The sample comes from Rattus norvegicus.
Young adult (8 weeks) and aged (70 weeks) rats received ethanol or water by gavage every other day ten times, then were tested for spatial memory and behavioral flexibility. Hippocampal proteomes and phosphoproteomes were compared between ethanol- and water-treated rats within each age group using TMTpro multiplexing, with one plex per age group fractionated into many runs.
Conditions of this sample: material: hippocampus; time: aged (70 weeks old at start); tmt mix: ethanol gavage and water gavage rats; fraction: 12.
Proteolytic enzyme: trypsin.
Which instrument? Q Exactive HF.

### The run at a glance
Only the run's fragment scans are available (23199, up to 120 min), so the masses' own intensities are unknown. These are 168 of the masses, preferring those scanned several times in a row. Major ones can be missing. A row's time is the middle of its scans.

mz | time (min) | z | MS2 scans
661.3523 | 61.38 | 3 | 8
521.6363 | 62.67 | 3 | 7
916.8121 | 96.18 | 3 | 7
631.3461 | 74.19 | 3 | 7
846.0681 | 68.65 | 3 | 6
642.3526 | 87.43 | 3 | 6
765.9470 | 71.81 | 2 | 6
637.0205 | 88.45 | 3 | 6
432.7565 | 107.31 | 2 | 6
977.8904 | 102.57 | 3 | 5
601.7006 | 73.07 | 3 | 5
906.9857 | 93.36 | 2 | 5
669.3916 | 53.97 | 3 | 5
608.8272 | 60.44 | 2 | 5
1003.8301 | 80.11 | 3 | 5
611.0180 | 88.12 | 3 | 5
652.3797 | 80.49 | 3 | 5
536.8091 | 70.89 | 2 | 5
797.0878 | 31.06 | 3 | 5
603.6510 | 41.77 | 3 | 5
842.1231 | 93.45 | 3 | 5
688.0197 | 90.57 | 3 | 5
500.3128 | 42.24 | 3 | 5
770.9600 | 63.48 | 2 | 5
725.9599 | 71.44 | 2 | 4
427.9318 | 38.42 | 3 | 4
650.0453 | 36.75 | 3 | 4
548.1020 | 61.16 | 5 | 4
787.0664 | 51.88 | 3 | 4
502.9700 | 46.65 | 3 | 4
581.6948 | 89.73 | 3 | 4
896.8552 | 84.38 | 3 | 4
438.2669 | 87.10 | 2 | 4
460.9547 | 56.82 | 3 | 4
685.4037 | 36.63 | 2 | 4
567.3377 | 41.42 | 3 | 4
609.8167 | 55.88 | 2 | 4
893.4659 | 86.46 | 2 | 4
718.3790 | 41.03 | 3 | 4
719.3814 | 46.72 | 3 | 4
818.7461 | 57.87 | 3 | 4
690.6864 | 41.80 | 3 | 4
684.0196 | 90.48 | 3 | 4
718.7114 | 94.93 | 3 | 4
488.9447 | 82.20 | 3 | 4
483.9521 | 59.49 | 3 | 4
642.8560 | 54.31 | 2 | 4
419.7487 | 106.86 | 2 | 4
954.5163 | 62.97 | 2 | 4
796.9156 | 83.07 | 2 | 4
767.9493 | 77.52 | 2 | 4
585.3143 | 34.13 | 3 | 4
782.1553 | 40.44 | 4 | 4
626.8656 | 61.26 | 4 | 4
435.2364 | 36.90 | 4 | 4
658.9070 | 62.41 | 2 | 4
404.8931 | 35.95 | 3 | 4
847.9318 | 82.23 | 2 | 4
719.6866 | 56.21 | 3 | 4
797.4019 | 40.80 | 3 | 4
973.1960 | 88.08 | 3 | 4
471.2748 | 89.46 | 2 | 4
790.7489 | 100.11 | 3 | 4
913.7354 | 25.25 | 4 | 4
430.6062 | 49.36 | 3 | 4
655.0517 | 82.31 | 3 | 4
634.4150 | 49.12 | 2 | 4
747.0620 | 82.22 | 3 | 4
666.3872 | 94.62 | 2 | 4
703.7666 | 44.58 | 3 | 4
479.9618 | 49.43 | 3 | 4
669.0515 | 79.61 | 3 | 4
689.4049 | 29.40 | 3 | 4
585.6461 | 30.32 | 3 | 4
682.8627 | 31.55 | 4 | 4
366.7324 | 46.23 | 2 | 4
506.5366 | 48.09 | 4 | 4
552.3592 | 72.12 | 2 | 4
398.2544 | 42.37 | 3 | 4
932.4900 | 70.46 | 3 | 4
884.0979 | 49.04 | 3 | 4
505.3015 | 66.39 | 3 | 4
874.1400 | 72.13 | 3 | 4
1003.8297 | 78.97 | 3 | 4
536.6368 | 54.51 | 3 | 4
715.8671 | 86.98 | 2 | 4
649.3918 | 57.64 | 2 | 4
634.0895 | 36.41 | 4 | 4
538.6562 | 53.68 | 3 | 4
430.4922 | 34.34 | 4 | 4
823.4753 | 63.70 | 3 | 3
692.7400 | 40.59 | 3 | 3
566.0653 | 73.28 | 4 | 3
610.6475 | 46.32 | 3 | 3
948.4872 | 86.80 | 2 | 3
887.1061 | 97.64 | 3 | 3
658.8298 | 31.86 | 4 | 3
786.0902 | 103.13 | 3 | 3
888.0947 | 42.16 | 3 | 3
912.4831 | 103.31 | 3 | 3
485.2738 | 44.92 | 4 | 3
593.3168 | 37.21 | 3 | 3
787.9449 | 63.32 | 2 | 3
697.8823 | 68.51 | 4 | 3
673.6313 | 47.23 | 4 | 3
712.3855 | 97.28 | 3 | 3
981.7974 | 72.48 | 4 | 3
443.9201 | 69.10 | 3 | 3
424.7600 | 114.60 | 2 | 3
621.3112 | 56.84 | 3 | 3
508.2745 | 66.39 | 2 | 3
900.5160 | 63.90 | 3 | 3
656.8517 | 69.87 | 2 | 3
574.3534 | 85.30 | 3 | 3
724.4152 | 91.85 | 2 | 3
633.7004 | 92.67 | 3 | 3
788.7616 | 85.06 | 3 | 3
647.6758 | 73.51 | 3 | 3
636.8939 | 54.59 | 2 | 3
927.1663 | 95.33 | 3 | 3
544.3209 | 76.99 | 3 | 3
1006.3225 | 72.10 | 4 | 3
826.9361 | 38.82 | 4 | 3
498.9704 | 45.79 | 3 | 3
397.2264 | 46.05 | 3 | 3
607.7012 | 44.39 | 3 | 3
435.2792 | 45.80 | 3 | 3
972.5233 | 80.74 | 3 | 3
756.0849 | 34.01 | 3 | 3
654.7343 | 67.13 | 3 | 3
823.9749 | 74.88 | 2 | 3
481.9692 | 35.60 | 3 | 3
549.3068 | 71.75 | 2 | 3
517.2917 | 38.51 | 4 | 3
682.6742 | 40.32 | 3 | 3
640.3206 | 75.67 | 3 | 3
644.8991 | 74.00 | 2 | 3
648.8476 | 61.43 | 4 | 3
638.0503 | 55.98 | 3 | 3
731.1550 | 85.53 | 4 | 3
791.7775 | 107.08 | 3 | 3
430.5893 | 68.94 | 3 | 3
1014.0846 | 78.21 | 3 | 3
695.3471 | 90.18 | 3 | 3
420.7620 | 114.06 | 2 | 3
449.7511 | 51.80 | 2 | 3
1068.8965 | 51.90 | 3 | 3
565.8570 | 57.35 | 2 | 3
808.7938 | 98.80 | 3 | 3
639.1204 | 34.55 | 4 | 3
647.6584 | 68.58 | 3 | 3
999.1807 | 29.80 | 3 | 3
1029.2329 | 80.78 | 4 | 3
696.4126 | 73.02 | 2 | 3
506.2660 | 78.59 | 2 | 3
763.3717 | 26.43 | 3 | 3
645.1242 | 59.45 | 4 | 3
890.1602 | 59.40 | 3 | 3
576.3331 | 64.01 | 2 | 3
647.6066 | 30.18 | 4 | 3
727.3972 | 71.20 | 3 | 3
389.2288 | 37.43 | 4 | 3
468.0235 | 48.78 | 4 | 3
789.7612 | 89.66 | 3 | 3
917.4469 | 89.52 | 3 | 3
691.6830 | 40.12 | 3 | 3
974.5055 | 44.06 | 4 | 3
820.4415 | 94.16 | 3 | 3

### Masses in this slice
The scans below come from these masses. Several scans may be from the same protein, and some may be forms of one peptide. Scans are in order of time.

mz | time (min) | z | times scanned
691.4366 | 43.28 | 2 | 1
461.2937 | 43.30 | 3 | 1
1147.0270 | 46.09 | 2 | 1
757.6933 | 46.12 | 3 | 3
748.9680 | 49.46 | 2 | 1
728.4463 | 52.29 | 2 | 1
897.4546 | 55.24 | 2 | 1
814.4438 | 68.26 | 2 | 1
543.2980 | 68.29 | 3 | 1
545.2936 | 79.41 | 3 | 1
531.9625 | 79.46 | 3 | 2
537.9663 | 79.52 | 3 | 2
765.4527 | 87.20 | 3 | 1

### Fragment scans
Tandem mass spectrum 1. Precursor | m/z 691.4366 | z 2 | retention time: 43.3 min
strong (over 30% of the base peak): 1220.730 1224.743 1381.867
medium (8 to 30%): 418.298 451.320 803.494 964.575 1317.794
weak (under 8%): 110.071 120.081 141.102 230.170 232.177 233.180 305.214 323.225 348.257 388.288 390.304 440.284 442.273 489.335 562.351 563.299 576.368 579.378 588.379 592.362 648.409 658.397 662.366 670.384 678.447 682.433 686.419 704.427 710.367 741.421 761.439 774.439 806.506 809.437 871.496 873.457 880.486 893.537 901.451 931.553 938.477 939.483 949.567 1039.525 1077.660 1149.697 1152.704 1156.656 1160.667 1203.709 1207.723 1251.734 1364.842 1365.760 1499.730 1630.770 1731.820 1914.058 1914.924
Best hit: (+304.21)-LASQVQK(+304.21)
Probability correct: 0.99
Protein: Exosome complex component 10 (Exosc10, D4A1X2)
Peak labels: 305.214 = whole tag; 390.304 = a1; 418.298 = b1; 451.320 = y1; 489.335 = b2; 562.351 = y2-NH3; 576.368 = b3; 579.378 = y2; 678.447 = y3; 682.433 = prec-H2O 2+; 686.419 = b4-H2O; 704.427 = b4; 803.494 = b5; 806.506 = y4; 893.537 = y5; 931.553 = b6; 964.575 = y6; 1381.867 = prec

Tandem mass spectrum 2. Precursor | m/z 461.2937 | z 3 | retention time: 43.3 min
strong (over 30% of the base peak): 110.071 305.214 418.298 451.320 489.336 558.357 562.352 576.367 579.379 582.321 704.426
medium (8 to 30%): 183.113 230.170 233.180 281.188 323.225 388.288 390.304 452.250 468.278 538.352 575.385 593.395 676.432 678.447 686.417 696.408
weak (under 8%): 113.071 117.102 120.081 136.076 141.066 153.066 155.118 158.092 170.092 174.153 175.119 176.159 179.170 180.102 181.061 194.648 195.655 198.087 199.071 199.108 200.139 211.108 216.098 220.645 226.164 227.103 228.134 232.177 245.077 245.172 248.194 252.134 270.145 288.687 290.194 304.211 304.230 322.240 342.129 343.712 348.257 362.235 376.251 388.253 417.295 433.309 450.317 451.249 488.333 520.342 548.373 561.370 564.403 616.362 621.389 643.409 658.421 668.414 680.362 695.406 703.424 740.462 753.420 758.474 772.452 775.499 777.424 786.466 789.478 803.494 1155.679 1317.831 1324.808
The same neutral mass as scan 1, at another charge and at about the same time. Recurring here: that scan's b1, b2, b3, b4, b5, y1, y2 and y3.
Best hit: (+304.21)-LASQVQK(+304.21)
Probability correct: 0.99
Protein: Exosome complex component 10 (Exosc10, D4A1X2)
Peak labels: 198.087 = internal-SQ-H2O; 200.139 = internal-QV-CO; 216.098 = internal-SQ; 226.164 = y1 2+; 228.134 = internal-QV; 290.194 = y2 2+; 305.214 = whole tag; 390.304 = a1; 418.298 = b1; 433.309 = y1-H2O; 451.320 = y1; 489.336 = b2; 548.373 = a3; 558.357 = b3-H2O; 561.370 = y2-H2O; 562.352 = y2-NH3; 576.367 = b3; 579.379 = y2; 676.432 = a4; 678.447 = y3; 686.417 = b4-H2O; 704.426 = b4; 775.499 = a5; 786.466 = b5-NH3; 789.478 = y4-NH3; 803.494 = b5

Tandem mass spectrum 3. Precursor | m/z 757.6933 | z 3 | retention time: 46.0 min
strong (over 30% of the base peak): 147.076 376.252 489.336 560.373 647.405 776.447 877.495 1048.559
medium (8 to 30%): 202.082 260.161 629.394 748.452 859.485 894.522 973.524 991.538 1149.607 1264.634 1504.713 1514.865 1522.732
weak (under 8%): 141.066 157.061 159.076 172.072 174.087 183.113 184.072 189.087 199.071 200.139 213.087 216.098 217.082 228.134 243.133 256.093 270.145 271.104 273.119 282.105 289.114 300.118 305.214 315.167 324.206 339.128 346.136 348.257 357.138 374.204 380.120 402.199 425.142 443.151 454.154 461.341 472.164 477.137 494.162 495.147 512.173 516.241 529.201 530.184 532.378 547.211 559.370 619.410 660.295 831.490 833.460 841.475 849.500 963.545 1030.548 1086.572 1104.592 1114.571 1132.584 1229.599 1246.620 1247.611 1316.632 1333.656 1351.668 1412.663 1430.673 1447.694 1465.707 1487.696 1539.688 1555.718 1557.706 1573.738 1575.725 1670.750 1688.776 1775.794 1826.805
Best hit: (+304.21)-ALASETNGTDSNGSNSSNIQ
Probability correct: 0.99
Protein: Protein phosphatase 3 catalytic subunit alpha (Ppp3ca, P63329)
Peak labels: 141.066 = internal-AS-H2O; 147.076 = y1; 159.076 = internal-AS; 172.072 = internal-NG; 174.087 = internal-SN-CO; 184.072 = internal-SN-H2O; 189.087 = internal-SE-CO; 199.071 = internal-SE-H2O; 200.139 = internal-NI-CO; 202.082 = internal-SN; 216.098 = internal-TN; 217.082 = internal-SE; 228.134 = internal-NI; 243.133 = y2-NH3; 260.161 = y2; 271.104 = internal-SNS-H2O; 273.119 = internal-TNG; 289.114 = internal-SNS; 305.214 = whole tag; 315.167 = internal-SNI; 346.136 = internal-SNGS; 348.257 = a1; 374.204 = y3; 376.252 = b1; 402.199 = internal-SSNI; 461.341 = a2; 489.336 = b2; 532.378 = a3; 560.373 = b3; 619.410 = a4; 629.394 = b4-H2O; 647.405 = b4; 748.452 = a5; 776.447 = b5; 849.500 = a6; 859.485 = b6-H2O; 877.495 = b6; 963.545 = a7; 973.524 = b7-H2O; 991.538 = b7; 1030.548 = b8-H2O; 1048.559 = b8; 1132.584 = b9-NH3; 1149.607 = b9; 1246.620 = b10-H2O; 1247.611 = b10-NH3; 1264.634 = b10; 1333.656 = b11-H2O; 1351.668 = b11; 1447.694 = b12-H2O; 1465.707 = b12; 1504.713 = b13-H2O; 1522.732 = b13

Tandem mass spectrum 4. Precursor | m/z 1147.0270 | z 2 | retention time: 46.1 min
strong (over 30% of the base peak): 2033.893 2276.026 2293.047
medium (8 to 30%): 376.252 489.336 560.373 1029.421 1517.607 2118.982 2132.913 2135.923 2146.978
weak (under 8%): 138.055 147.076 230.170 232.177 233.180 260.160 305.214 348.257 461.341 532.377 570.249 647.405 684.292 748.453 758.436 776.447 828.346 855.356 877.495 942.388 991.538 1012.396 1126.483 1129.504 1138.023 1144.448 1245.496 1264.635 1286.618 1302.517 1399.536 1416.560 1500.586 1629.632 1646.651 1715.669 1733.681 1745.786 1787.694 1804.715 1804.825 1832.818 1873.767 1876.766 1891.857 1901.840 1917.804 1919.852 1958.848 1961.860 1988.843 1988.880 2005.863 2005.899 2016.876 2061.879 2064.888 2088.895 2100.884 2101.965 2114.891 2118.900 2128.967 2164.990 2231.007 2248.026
Best hit: not identified

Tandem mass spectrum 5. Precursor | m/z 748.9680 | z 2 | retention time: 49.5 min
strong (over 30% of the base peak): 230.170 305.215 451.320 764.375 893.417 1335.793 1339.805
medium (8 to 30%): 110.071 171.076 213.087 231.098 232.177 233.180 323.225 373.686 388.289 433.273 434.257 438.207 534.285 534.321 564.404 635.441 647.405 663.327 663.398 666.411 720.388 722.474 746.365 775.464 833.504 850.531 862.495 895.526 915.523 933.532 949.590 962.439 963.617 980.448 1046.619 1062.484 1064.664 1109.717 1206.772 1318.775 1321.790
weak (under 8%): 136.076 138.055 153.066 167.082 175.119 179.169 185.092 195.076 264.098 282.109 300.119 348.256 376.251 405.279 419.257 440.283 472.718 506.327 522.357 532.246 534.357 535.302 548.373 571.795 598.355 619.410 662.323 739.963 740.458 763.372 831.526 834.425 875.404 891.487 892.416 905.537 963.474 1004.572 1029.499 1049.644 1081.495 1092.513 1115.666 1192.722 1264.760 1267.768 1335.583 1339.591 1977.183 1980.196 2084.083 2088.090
Best hit: (+304.21)-QTLQSAIK(+304.21)
Probability correct: 0.99
Protein: a variant or close relative of Protein phosphatase 3 catalytic subunit alpha (Ppp3ca, P63329)
Peak labels: 305.215 = whole tag; 405.279 = a1; 433.273 = b1; 451.320 = y1; 506.327 = a2; 534.321 = b2; 564.404 = y2; 619.410 = a3; 635.441 = y3; 647.405 = b3; 722.474 = y4; 739.963 = prec-H2O 2+; 740.458 = prec-NH3 2+; 775.464 = b4; 833.504 = y5-NH3; 850.531 = y5; 862.495 = b5; 905.537 = a6; 915.523 = b6-H2O; 933.532 = b6; 963.617 = y6; 1046.619 = b7; 1064.664 = y7

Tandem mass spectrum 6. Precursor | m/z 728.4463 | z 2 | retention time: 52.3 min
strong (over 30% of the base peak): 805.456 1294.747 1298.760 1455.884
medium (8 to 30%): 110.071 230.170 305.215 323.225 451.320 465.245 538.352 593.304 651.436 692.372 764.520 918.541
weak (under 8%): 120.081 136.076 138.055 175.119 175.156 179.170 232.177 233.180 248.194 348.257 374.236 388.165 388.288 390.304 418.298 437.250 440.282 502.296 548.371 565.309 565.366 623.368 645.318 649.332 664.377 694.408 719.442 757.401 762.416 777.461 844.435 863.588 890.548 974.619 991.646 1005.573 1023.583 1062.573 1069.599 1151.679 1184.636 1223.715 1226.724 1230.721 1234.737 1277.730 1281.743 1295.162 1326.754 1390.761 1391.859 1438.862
Best hit: (+304.21)-C(+57.02)QVIISK(+304.21)
Probability correct: 0.99
Protein: E3 ubiquitin-protein ligase MIB2 (Mib2, Q68LP1)
Peak labels: 305.215 = whole tag; 437.250 = a1; 451.320 = y1; 465.245 = b1; 538.352 = y2; 565.309 = a2; 593.304 = b2; 651.436 = y3; 664.377 = a3; 692.372 = b3; 719.442 = prec-H2O 2+; 764.520 = y4; 777.461 = a4; 805.456 = b4; 863.588 = y5; 890.548 = a5; 918.541 = b5; 974.619 = y6-NH3; 991.646 = y6; 1005.573 = b6; 1455.884 = prec

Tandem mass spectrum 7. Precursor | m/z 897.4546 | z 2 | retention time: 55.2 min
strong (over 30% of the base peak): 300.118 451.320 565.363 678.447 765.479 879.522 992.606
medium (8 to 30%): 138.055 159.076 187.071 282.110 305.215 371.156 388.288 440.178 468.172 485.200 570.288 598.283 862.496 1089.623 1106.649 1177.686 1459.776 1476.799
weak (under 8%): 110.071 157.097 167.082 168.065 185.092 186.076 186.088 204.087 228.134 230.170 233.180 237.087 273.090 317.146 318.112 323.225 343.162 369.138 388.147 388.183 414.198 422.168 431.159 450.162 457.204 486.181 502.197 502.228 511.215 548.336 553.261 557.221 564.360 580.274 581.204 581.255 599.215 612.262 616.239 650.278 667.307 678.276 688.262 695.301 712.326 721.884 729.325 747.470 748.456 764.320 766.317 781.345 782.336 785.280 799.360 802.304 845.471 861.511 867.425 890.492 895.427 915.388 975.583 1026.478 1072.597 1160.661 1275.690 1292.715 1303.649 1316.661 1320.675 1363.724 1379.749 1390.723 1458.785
Best hit: DAMPSDANLNSINK(+304.21)
Probability correct: 0.99
Protein: Protein phosphatase 3 catalytic subunit alpha (Ppp3ca, P63329)
Peak labels: 157.097 = internal-PS-CO; 159.076 = a2; 167.082 = internal-PS-H2O; 185.092 = internal-PS; 186.088 = internal-AN; 187.071 = b2; 228.134 = internal-NL; 282.110 = internal-PSD-H2O; 300.118 = internal-PSD; 305.215 = whole tag; 318.112 = b3; 371.156 = internal-PSDA; 388.147 = internal-SDAN; 414.198 = internal-DANL; 431.159 = internal-MPSD; 451.320 = y1; 485.200 = internal-PSDAN; 502.197 = b5; 548.336 = y2-NH3; 565.363 = y2; 598.283 = internal-PSDANL; 599.215 = b6-H2O; 678.447 = y3; 688.262 = b7; 747.470 = y4-H2O; 748.456 = y4-NH3; 765.479 = y4; 785.280 = b8-NH3; 802.304 = b8; 861.511 = y5-H2O; 862.496 = y5-NH3; 879.522 = y5; 915.388 = b9; 975.583 = y6-NH3; 992.606 = y6; 1089.623 = y7-NH3; 1106.649 = y7; 1160.661 = y8-NH3; 1177.686 = y8; 1275.690 = y9-NH3; 1292.715 = y9; 1379.749 = y10; 1458.785 = y11-H2O; 1459.776 = y11-NH3; 1476.799 = y11

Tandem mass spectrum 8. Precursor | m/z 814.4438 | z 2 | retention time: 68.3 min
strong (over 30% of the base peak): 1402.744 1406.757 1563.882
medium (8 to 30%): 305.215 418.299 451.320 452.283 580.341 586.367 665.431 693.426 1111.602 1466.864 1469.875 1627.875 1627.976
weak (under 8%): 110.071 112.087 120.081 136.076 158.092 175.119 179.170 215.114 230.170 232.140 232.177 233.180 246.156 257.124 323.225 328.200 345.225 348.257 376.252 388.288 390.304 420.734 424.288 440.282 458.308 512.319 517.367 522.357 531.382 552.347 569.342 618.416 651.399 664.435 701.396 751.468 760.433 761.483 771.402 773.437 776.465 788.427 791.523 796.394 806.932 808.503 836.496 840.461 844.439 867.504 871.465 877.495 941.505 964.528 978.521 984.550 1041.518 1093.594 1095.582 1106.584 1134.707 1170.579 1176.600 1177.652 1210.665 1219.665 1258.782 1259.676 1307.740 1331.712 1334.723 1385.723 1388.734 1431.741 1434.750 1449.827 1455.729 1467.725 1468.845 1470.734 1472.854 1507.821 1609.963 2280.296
Best hit: (+304.21)-FQIM(+15.99)SDQIIGR
Probability correct: 0.99
Protein: Heat shock factor-binding protein 1 (Hsbp1, Q8K3X8)
Peak labels: 112.087 = imm R-NH3; 120.081 = imm F; 158.092 = y1-NH3; 175.119 = y1; 215.114 = y2-NH3; 232.140 = y2; 305.215 = whole tag; 328.200 = y3-NH3; 345.225 = y3; 424.288 = a1; 452.283 = b1; 458.308 = y4; 552.347 = a2; 569.342 = y5-NH3; 580.341 = b2; 586.367 = y5; 665.431 = a3; 693.426 = b3; 701.396 = y6; 771.402 = y7-NH3; 776.465 = b4-CH4SO; 788.427 = y7; 840.461 = b4; 871.465 = y8-CH4SO; 978.521 = b6-CH4SO; 984.550 = y9-CH4SO; 1106.584 = b7-CH4SO; 1170.579 = b7; 1176.600 = y10; 1219.665 = b8-CH4SO; 1627.875 = prec

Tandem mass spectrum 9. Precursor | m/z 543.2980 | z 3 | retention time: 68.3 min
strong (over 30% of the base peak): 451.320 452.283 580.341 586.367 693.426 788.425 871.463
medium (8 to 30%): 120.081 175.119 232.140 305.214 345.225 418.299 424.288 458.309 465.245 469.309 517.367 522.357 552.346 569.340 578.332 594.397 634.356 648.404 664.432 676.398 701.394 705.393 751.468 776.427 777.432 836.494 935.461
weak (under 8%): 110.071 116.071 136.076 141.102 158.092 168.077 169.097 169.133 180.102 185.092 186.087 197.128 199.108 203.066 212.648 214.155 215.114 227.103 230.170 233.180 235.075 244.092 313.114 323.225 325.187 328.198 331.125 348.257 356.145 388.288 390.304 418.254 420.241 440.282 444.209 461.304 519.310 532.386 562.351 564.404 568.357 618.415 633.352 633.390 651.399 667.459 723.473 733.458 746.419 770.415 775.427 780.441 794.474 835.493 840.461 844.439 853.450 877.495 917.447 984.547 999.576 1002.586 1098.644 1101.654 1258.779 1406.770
The same neutral mass as scan 8, at another charge and at about the same time. The peaks in common include that scan's b4, y1, y2, y3, y4, y5, y6 and y7.
Best hit: (+304.21)-FQIM(+15.99)SDQIIGR
Probability correct: 0.99
Protein: Heat shock factor-binding protein 1 (Hsbp1, Q8K3X8)
Peak labels: 120.081 = imm F; 158.092 = y1-NH3; 175.119 = y1; 203.066 = internal-SD; 215.114 = y2-NH3; 232.140 = y2; 235.075 = internal-M(+15.99)S; 244.092 = internal-DQ; 305.214 = whole tag; 313.114 = internal-SDQ-H2O; 328.198 = y3-NH3; 331.125 = internal-SDQ; 345.225 = y3; 424.288 = a1; 444.209 = internal-SDQI; 452.283 = b1; 458.309 = y4; 552.346 = a2; 569.340 = y5-NH3; 580.341 = b2; 586.367 = y5; 676.398 = b3-NH3; 693.426 = b3; 701.394 = y6; 770.415 = y7-H2O; 788.425 = y7; 840.461 = b4; 871.463 = y8-CH4SO; 917.447 = y8-H2O; 935.461 = y8; 984.547 = y9-CH4SO

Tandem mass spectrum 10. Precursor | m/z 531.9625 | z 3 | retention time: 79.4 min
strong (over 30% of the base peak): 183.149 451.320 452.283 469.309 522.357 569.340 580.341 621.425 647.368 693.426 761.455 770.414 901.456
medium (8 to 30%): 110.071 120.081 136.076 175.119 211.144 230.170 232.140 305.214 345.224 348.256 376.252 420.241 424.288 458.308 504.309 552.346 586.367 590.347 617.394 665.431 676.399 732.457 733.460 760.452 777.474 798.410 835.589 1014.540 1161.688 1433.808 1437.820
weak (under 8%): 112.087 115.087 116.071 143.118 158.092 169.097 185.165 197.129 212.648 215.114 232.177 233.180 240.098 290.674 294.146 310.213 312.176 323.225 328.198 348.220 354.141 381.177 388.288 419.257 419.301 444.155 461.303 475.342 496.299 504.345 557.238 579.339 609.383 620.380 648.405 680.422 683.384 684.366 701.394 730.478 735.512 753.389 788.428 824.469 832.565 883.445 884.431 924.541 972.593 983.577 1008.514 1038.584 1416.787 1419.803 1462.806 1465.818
Relative to scan 9, this peptide measures about 34.01 Da lighter. Recurring here: that scan's b2, b3, y1, y2, y3, y4, y5 and y6. Moved by the same mass: that scan's y8 to 901.456.
Best hit: (+304.21)-FQIMS(-18.01)DQIIGR
Probability correct: 0.90
Protein: Heat shock factor-binding protein 1 (Hsbp1, Q8K3X8)
Peak labels: 112.087 = imm R-NH3; 120.081 = imm F; 158.092 = y1-NH3; 175.119 = y1; 215.114 = y2-NH3; 232.140 = y2; 305.214 = whole tag; 328.198 = y3-NH3; 345.224 = y3; 424.288 = a1; 444.155 = internal-MS(-18.01)DQ; 452.283 = b1; 458.308 = y4; 552.346 = a2; 569.340 = y5-NH3; 580.341 = b2; 586.367 = y5; 665.431 = a3; 676.399 = b3-NH3; 683.384 = y6-H2O; 684.366 = y6-NH3; 693.426 = b3; 701.394 = y6; 753.389 = y7-NH3; 770.414 = y7; 824.469 = b4; 883.445 = y8-H2O; 884.431 = y8-NH3; 901.456 = y8; 1008.514 = b6; 1014.540 = y9

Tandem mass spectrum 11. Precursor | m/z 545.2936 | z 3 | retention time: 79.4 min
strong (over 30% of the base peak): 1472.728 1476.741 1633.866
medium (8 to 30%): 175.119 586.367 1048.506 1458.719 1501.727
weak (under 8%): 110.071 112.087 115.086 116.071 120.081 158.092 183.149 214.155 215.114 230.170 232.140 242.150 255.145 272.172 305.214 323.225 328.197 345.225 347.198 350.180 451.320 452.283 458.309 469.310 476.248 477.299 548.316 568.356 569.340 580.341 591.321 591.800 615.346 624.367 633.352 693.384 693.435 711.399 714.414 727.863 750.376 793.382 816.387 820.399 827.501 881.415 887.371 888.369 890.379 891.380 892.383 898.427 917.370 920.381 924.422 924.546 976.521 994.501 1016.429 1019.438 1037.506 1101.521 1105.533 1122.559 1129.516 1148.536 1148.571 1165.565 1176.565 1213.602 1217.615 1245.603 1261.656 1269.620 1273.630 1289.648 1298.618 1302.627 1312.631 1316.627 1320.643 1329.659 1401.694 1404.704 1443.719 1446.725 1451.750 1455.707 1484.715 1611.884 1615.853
Compared with scan 8, this peptide measures about 5.99 Da heavier. Shared peaks include that scan's b1, b2, y1, y2, y3, y4 and y5. Moved by the same mass: that scan's b7 to 1176.565.
Best hit: (+304.21)-FQIMSDQIIGR + a sodium ion in place of a proton (+21.982 Da) (site open)
Probability correct: 0.90
Protein: Heat shock factor-binding protein 1 (Hsbp1, Q8K3X8)
Peak labels: 112.087 = imm R-NH3; 120.081 = imm F; 158.092 = y1-NH3; 175.119 = y1; 215.114 = y2-NH3; 232.140 = y2; 305.214 = whole tag; 328.197 = y3-NH3; 345.225 = y3; 452.283 = b1; 458.309 = y4; 569.340 = y5-NH3; 580.341 = b2; 586.367 = y5; 591.800 = y10 2+; 793.382 = y7-NH3; 924.422 = y8-NH3; 1037.506 = y9-NH3; 1048.506 = b6; 1148.571 = a7; 1165.565 = y10-NH3; 1176.565 = b7; 1261.656 = a8; 1289.648 = b8; 1633.866 = prec

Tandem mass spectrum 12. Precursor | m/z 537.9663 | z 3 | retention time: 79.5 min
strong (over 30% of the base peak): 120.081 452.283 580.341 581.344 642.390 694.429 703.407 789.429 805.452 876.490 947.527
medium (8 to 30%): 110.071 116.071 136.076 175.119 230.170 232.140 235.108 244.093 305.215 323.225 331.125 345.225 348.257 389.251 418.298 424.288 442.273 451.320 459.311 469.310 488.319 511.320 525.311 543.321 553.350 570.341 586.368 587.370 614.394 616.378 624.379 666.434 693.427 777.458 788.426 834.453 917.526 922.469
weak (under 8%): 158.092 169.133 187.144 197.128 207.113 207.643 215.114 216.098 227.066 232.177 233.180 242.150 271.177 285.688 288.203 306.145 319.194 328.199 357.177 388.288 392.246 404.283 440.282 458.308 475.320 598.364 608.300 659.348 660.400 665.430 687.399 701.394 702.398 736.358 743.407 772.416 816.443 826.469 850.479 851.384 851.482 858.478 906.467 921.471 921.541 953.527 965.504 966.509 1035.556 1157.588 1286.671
Relative to scan 9, the neutral mass is about 16.00 Da lighter. Shared peaks include scan 9's b3, y1, y2, y3, y4, y5, y6 and y7.
Best hit: (+304.21)-FQIMSDQIIGR
Probability correct: 0.99
Protein: Heat shock factor-binding protein 1 (Hsbp1, Q8K3X8)
Peak labels: 120.081 = imm F; 158.092 = y1-NH3; 175.119 = y1; 215.114 = y2-NH3; 232.140 = y2; 305.215 = whole tag; 328.199 = y3-NH3; 331.125 = internal-SDQ; 345.225 = y3; 357.177 = internal-DQI; 424.288 = a1; 452.283 = b1; 458.308 = y4; 580.341 = b2; 586.368 = y5; 665.430 = a3; 693.427 = b3; 701.394 = y6; 788.426 = y7

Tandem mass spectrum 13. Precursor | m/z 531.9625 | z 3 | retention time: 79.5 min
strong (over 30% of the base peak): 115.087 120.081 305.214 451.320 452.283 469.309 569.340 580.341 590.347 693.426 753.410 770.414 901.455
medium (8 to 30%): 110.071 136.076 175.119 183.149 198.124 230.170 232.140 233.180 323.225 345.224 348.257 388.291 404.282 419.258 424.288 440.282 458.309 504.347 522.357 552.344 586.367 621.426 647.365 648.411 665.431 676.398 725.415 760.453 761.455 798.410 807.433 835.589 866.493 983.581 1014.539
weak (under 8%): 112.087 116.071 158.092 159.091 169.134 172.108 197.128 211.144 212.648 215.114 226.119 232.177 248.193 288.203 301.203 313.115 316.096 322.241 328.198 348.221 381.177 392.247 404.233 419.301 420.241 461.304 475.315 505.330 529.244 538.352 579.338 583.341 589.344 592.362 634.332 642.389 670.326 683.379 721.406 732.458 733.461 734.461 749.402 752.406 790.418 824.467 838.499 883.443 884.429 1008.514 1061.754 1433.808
The same precursor as scan 10 and at about the same time. A modification may sit on another residue here, which would move the fragments between the two sites. Shared peaks include scan 10's y1, y2, y3, y4, y5, y7, y8 and y9.
Best hit: (+304.21)-FQIMSD(-18.01)QIIGR
Probability correct: 0.60
Lower-ranked matches: (+304.21)-FQIMS(-18.01)DQIIGR (confidence 0.30)
Protein: Heat shock factor-binding protein 1 (Hsbp1, Q8K3X8)
Peak labels (best match): 112.087 = imm R-NH3; 120.081 = imm F; 158.092 = y1-NH3; 175.119 = y1; 215.114 = y2-NH3; 232.140 = y2; 305.214 = whole tag; 313.115 = internal-SD(-18.01)Q; 316.096 = internal-MSD(-18.01); 328.198 = y3-NH3; 345.224 = y3; 424.288 = a1; 452.283 = b1; 458.309 = y4; 552.344 = a2; 569.340 = y5-NH3; 580.341 = b2; 586.367 = y5; 665.431 = a3; 676.398 = b3-NH3; 683.379 = y6; 693.426 = b3; 752.406 = y7-H2O; 770.414 = y7; 807.433 = b4-NH3; 824.467 = b4; 883.443 = y8-H2O; 884.429 = y8-NH3; 901.455 = y8; 1008.514 = b6; 1014.539 = y9

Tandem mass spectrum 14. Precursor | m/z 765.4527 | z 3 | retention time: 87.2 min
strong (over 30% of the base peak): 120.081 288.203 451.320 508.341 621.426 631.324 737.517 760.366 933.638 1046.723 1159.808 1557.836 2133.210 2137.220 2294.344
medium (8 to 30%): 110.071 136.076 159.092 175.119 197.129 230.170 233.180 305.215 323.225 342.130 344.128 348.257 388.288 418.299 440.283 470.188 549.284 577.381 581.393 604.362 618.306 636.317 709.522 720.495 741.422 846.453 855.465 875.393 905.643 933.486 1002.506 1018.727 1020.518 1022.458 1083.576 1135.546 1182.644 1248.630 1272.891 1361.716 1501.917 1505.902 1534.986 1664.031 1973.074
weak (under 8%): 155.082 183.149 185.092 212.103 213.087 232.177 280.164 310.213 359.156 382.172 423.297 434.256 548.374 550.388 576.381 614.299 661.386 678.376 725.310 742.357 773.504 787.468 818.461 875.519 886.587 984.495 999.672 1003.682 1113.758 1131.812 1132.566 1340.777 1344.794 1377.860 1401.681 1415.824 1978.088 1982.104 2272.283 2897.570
Best hit: (+304.21)-K(+304.21)PVIIIFDEPMDIR
Probability correct: 0.99
Protein: Enhancer trap locus 4 (Etl4, A0A8I6GEH8)
Peak labels: 120.081 = imm F; 175.119 = y1; 197.129 = internal-PV; 288.203 = y2; 305.215 = whole tag; 310.213 = internal-PVI; 342.130 = internal-DEP; 344.128 = internal-PMD; 423.297 = internal-PVII; 614.299 = y5-NH3; 631.324 = y5; 709.522 = a1; 737.517 = b1; 742.357 = y6-H2O; 760.366 = y6; 875.393 = y7; 905.643 = a3; 933.638 = b3; 1018.727 = a4; 1022.458 = y8; 1046.723 = b4; 1131.812 = a5; 1135.546 = y9; 1159.808 = b5; 1248.630 = y10; 1272.891 = b6; 1361.716 = y11; 1534.986 = b8; 1557.836 = y13; 1664.031 = b9; 2294.344 = prec

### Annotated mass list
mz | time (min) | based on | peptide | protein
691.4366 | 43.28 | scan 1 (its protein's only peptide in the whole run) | (+304.21)-LASQVQK(+304.21) | Exosc10 (rests on one peptide)
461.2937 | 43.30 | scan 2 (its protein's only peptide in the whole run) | (+304.21)-LASQVQK(+304.21) | Exosc10 (rests on one peptide)
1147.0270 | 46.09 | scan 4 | unknown | -
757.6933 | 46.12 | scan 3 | (+304.21)-ALASETNGTDSNGSNSSNIQ | Ppp3ca
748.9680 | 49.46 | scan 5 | (+304.21)-QTLQSAIK(+304.21) | a variant or close relative of Ppp3ca
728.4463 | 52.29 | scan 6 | (+304.21)-C(+57.02)QVIISK(+304.21) | Mib2
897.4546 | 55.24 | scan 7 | DAMPSDANLNSINK(+304.21) | Ppp3ca
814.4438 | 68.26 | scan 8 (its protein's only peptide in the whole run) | (+304.21)-FQIM(+15.99)SDQIIGR | Hsbp1 (rests on one peptide)
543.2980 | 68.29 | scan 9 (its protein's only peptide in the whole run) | (+304.21)-FQIM(+15.99)SDQIIGR | Hsbp1 (rests on one peptide)
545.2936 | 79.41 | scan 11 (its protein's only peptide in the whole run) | (+304.21)-FQIMSDQIIGR, carrying a sodium ion in place of a proton (+21.982 Da) at an undetermined site | Hsbp1 (rests on one peptide)
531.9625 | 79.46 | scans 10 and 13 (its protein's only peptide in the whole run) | (+304.21)-FQIMS(-18.01)DQIIGR | Hsbp1 (rests on one peptide)
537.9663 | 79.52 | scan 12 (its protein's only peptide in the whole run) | (+304.21)-FQIMSDQIIGR | Hsbp1 (rests on one peptide)
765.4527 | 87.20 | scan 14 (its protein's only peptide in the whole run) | (+304.21)-K(+304.21)PVIIIFDEPMDIR | Etl4 (rests on one peptide)

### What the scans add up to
- Scans 3, 5 and 7: 3 peptides of Protein phosphatase 3 catalytic subunit alpha (Ppp3ca, P63329) or of its close relatives.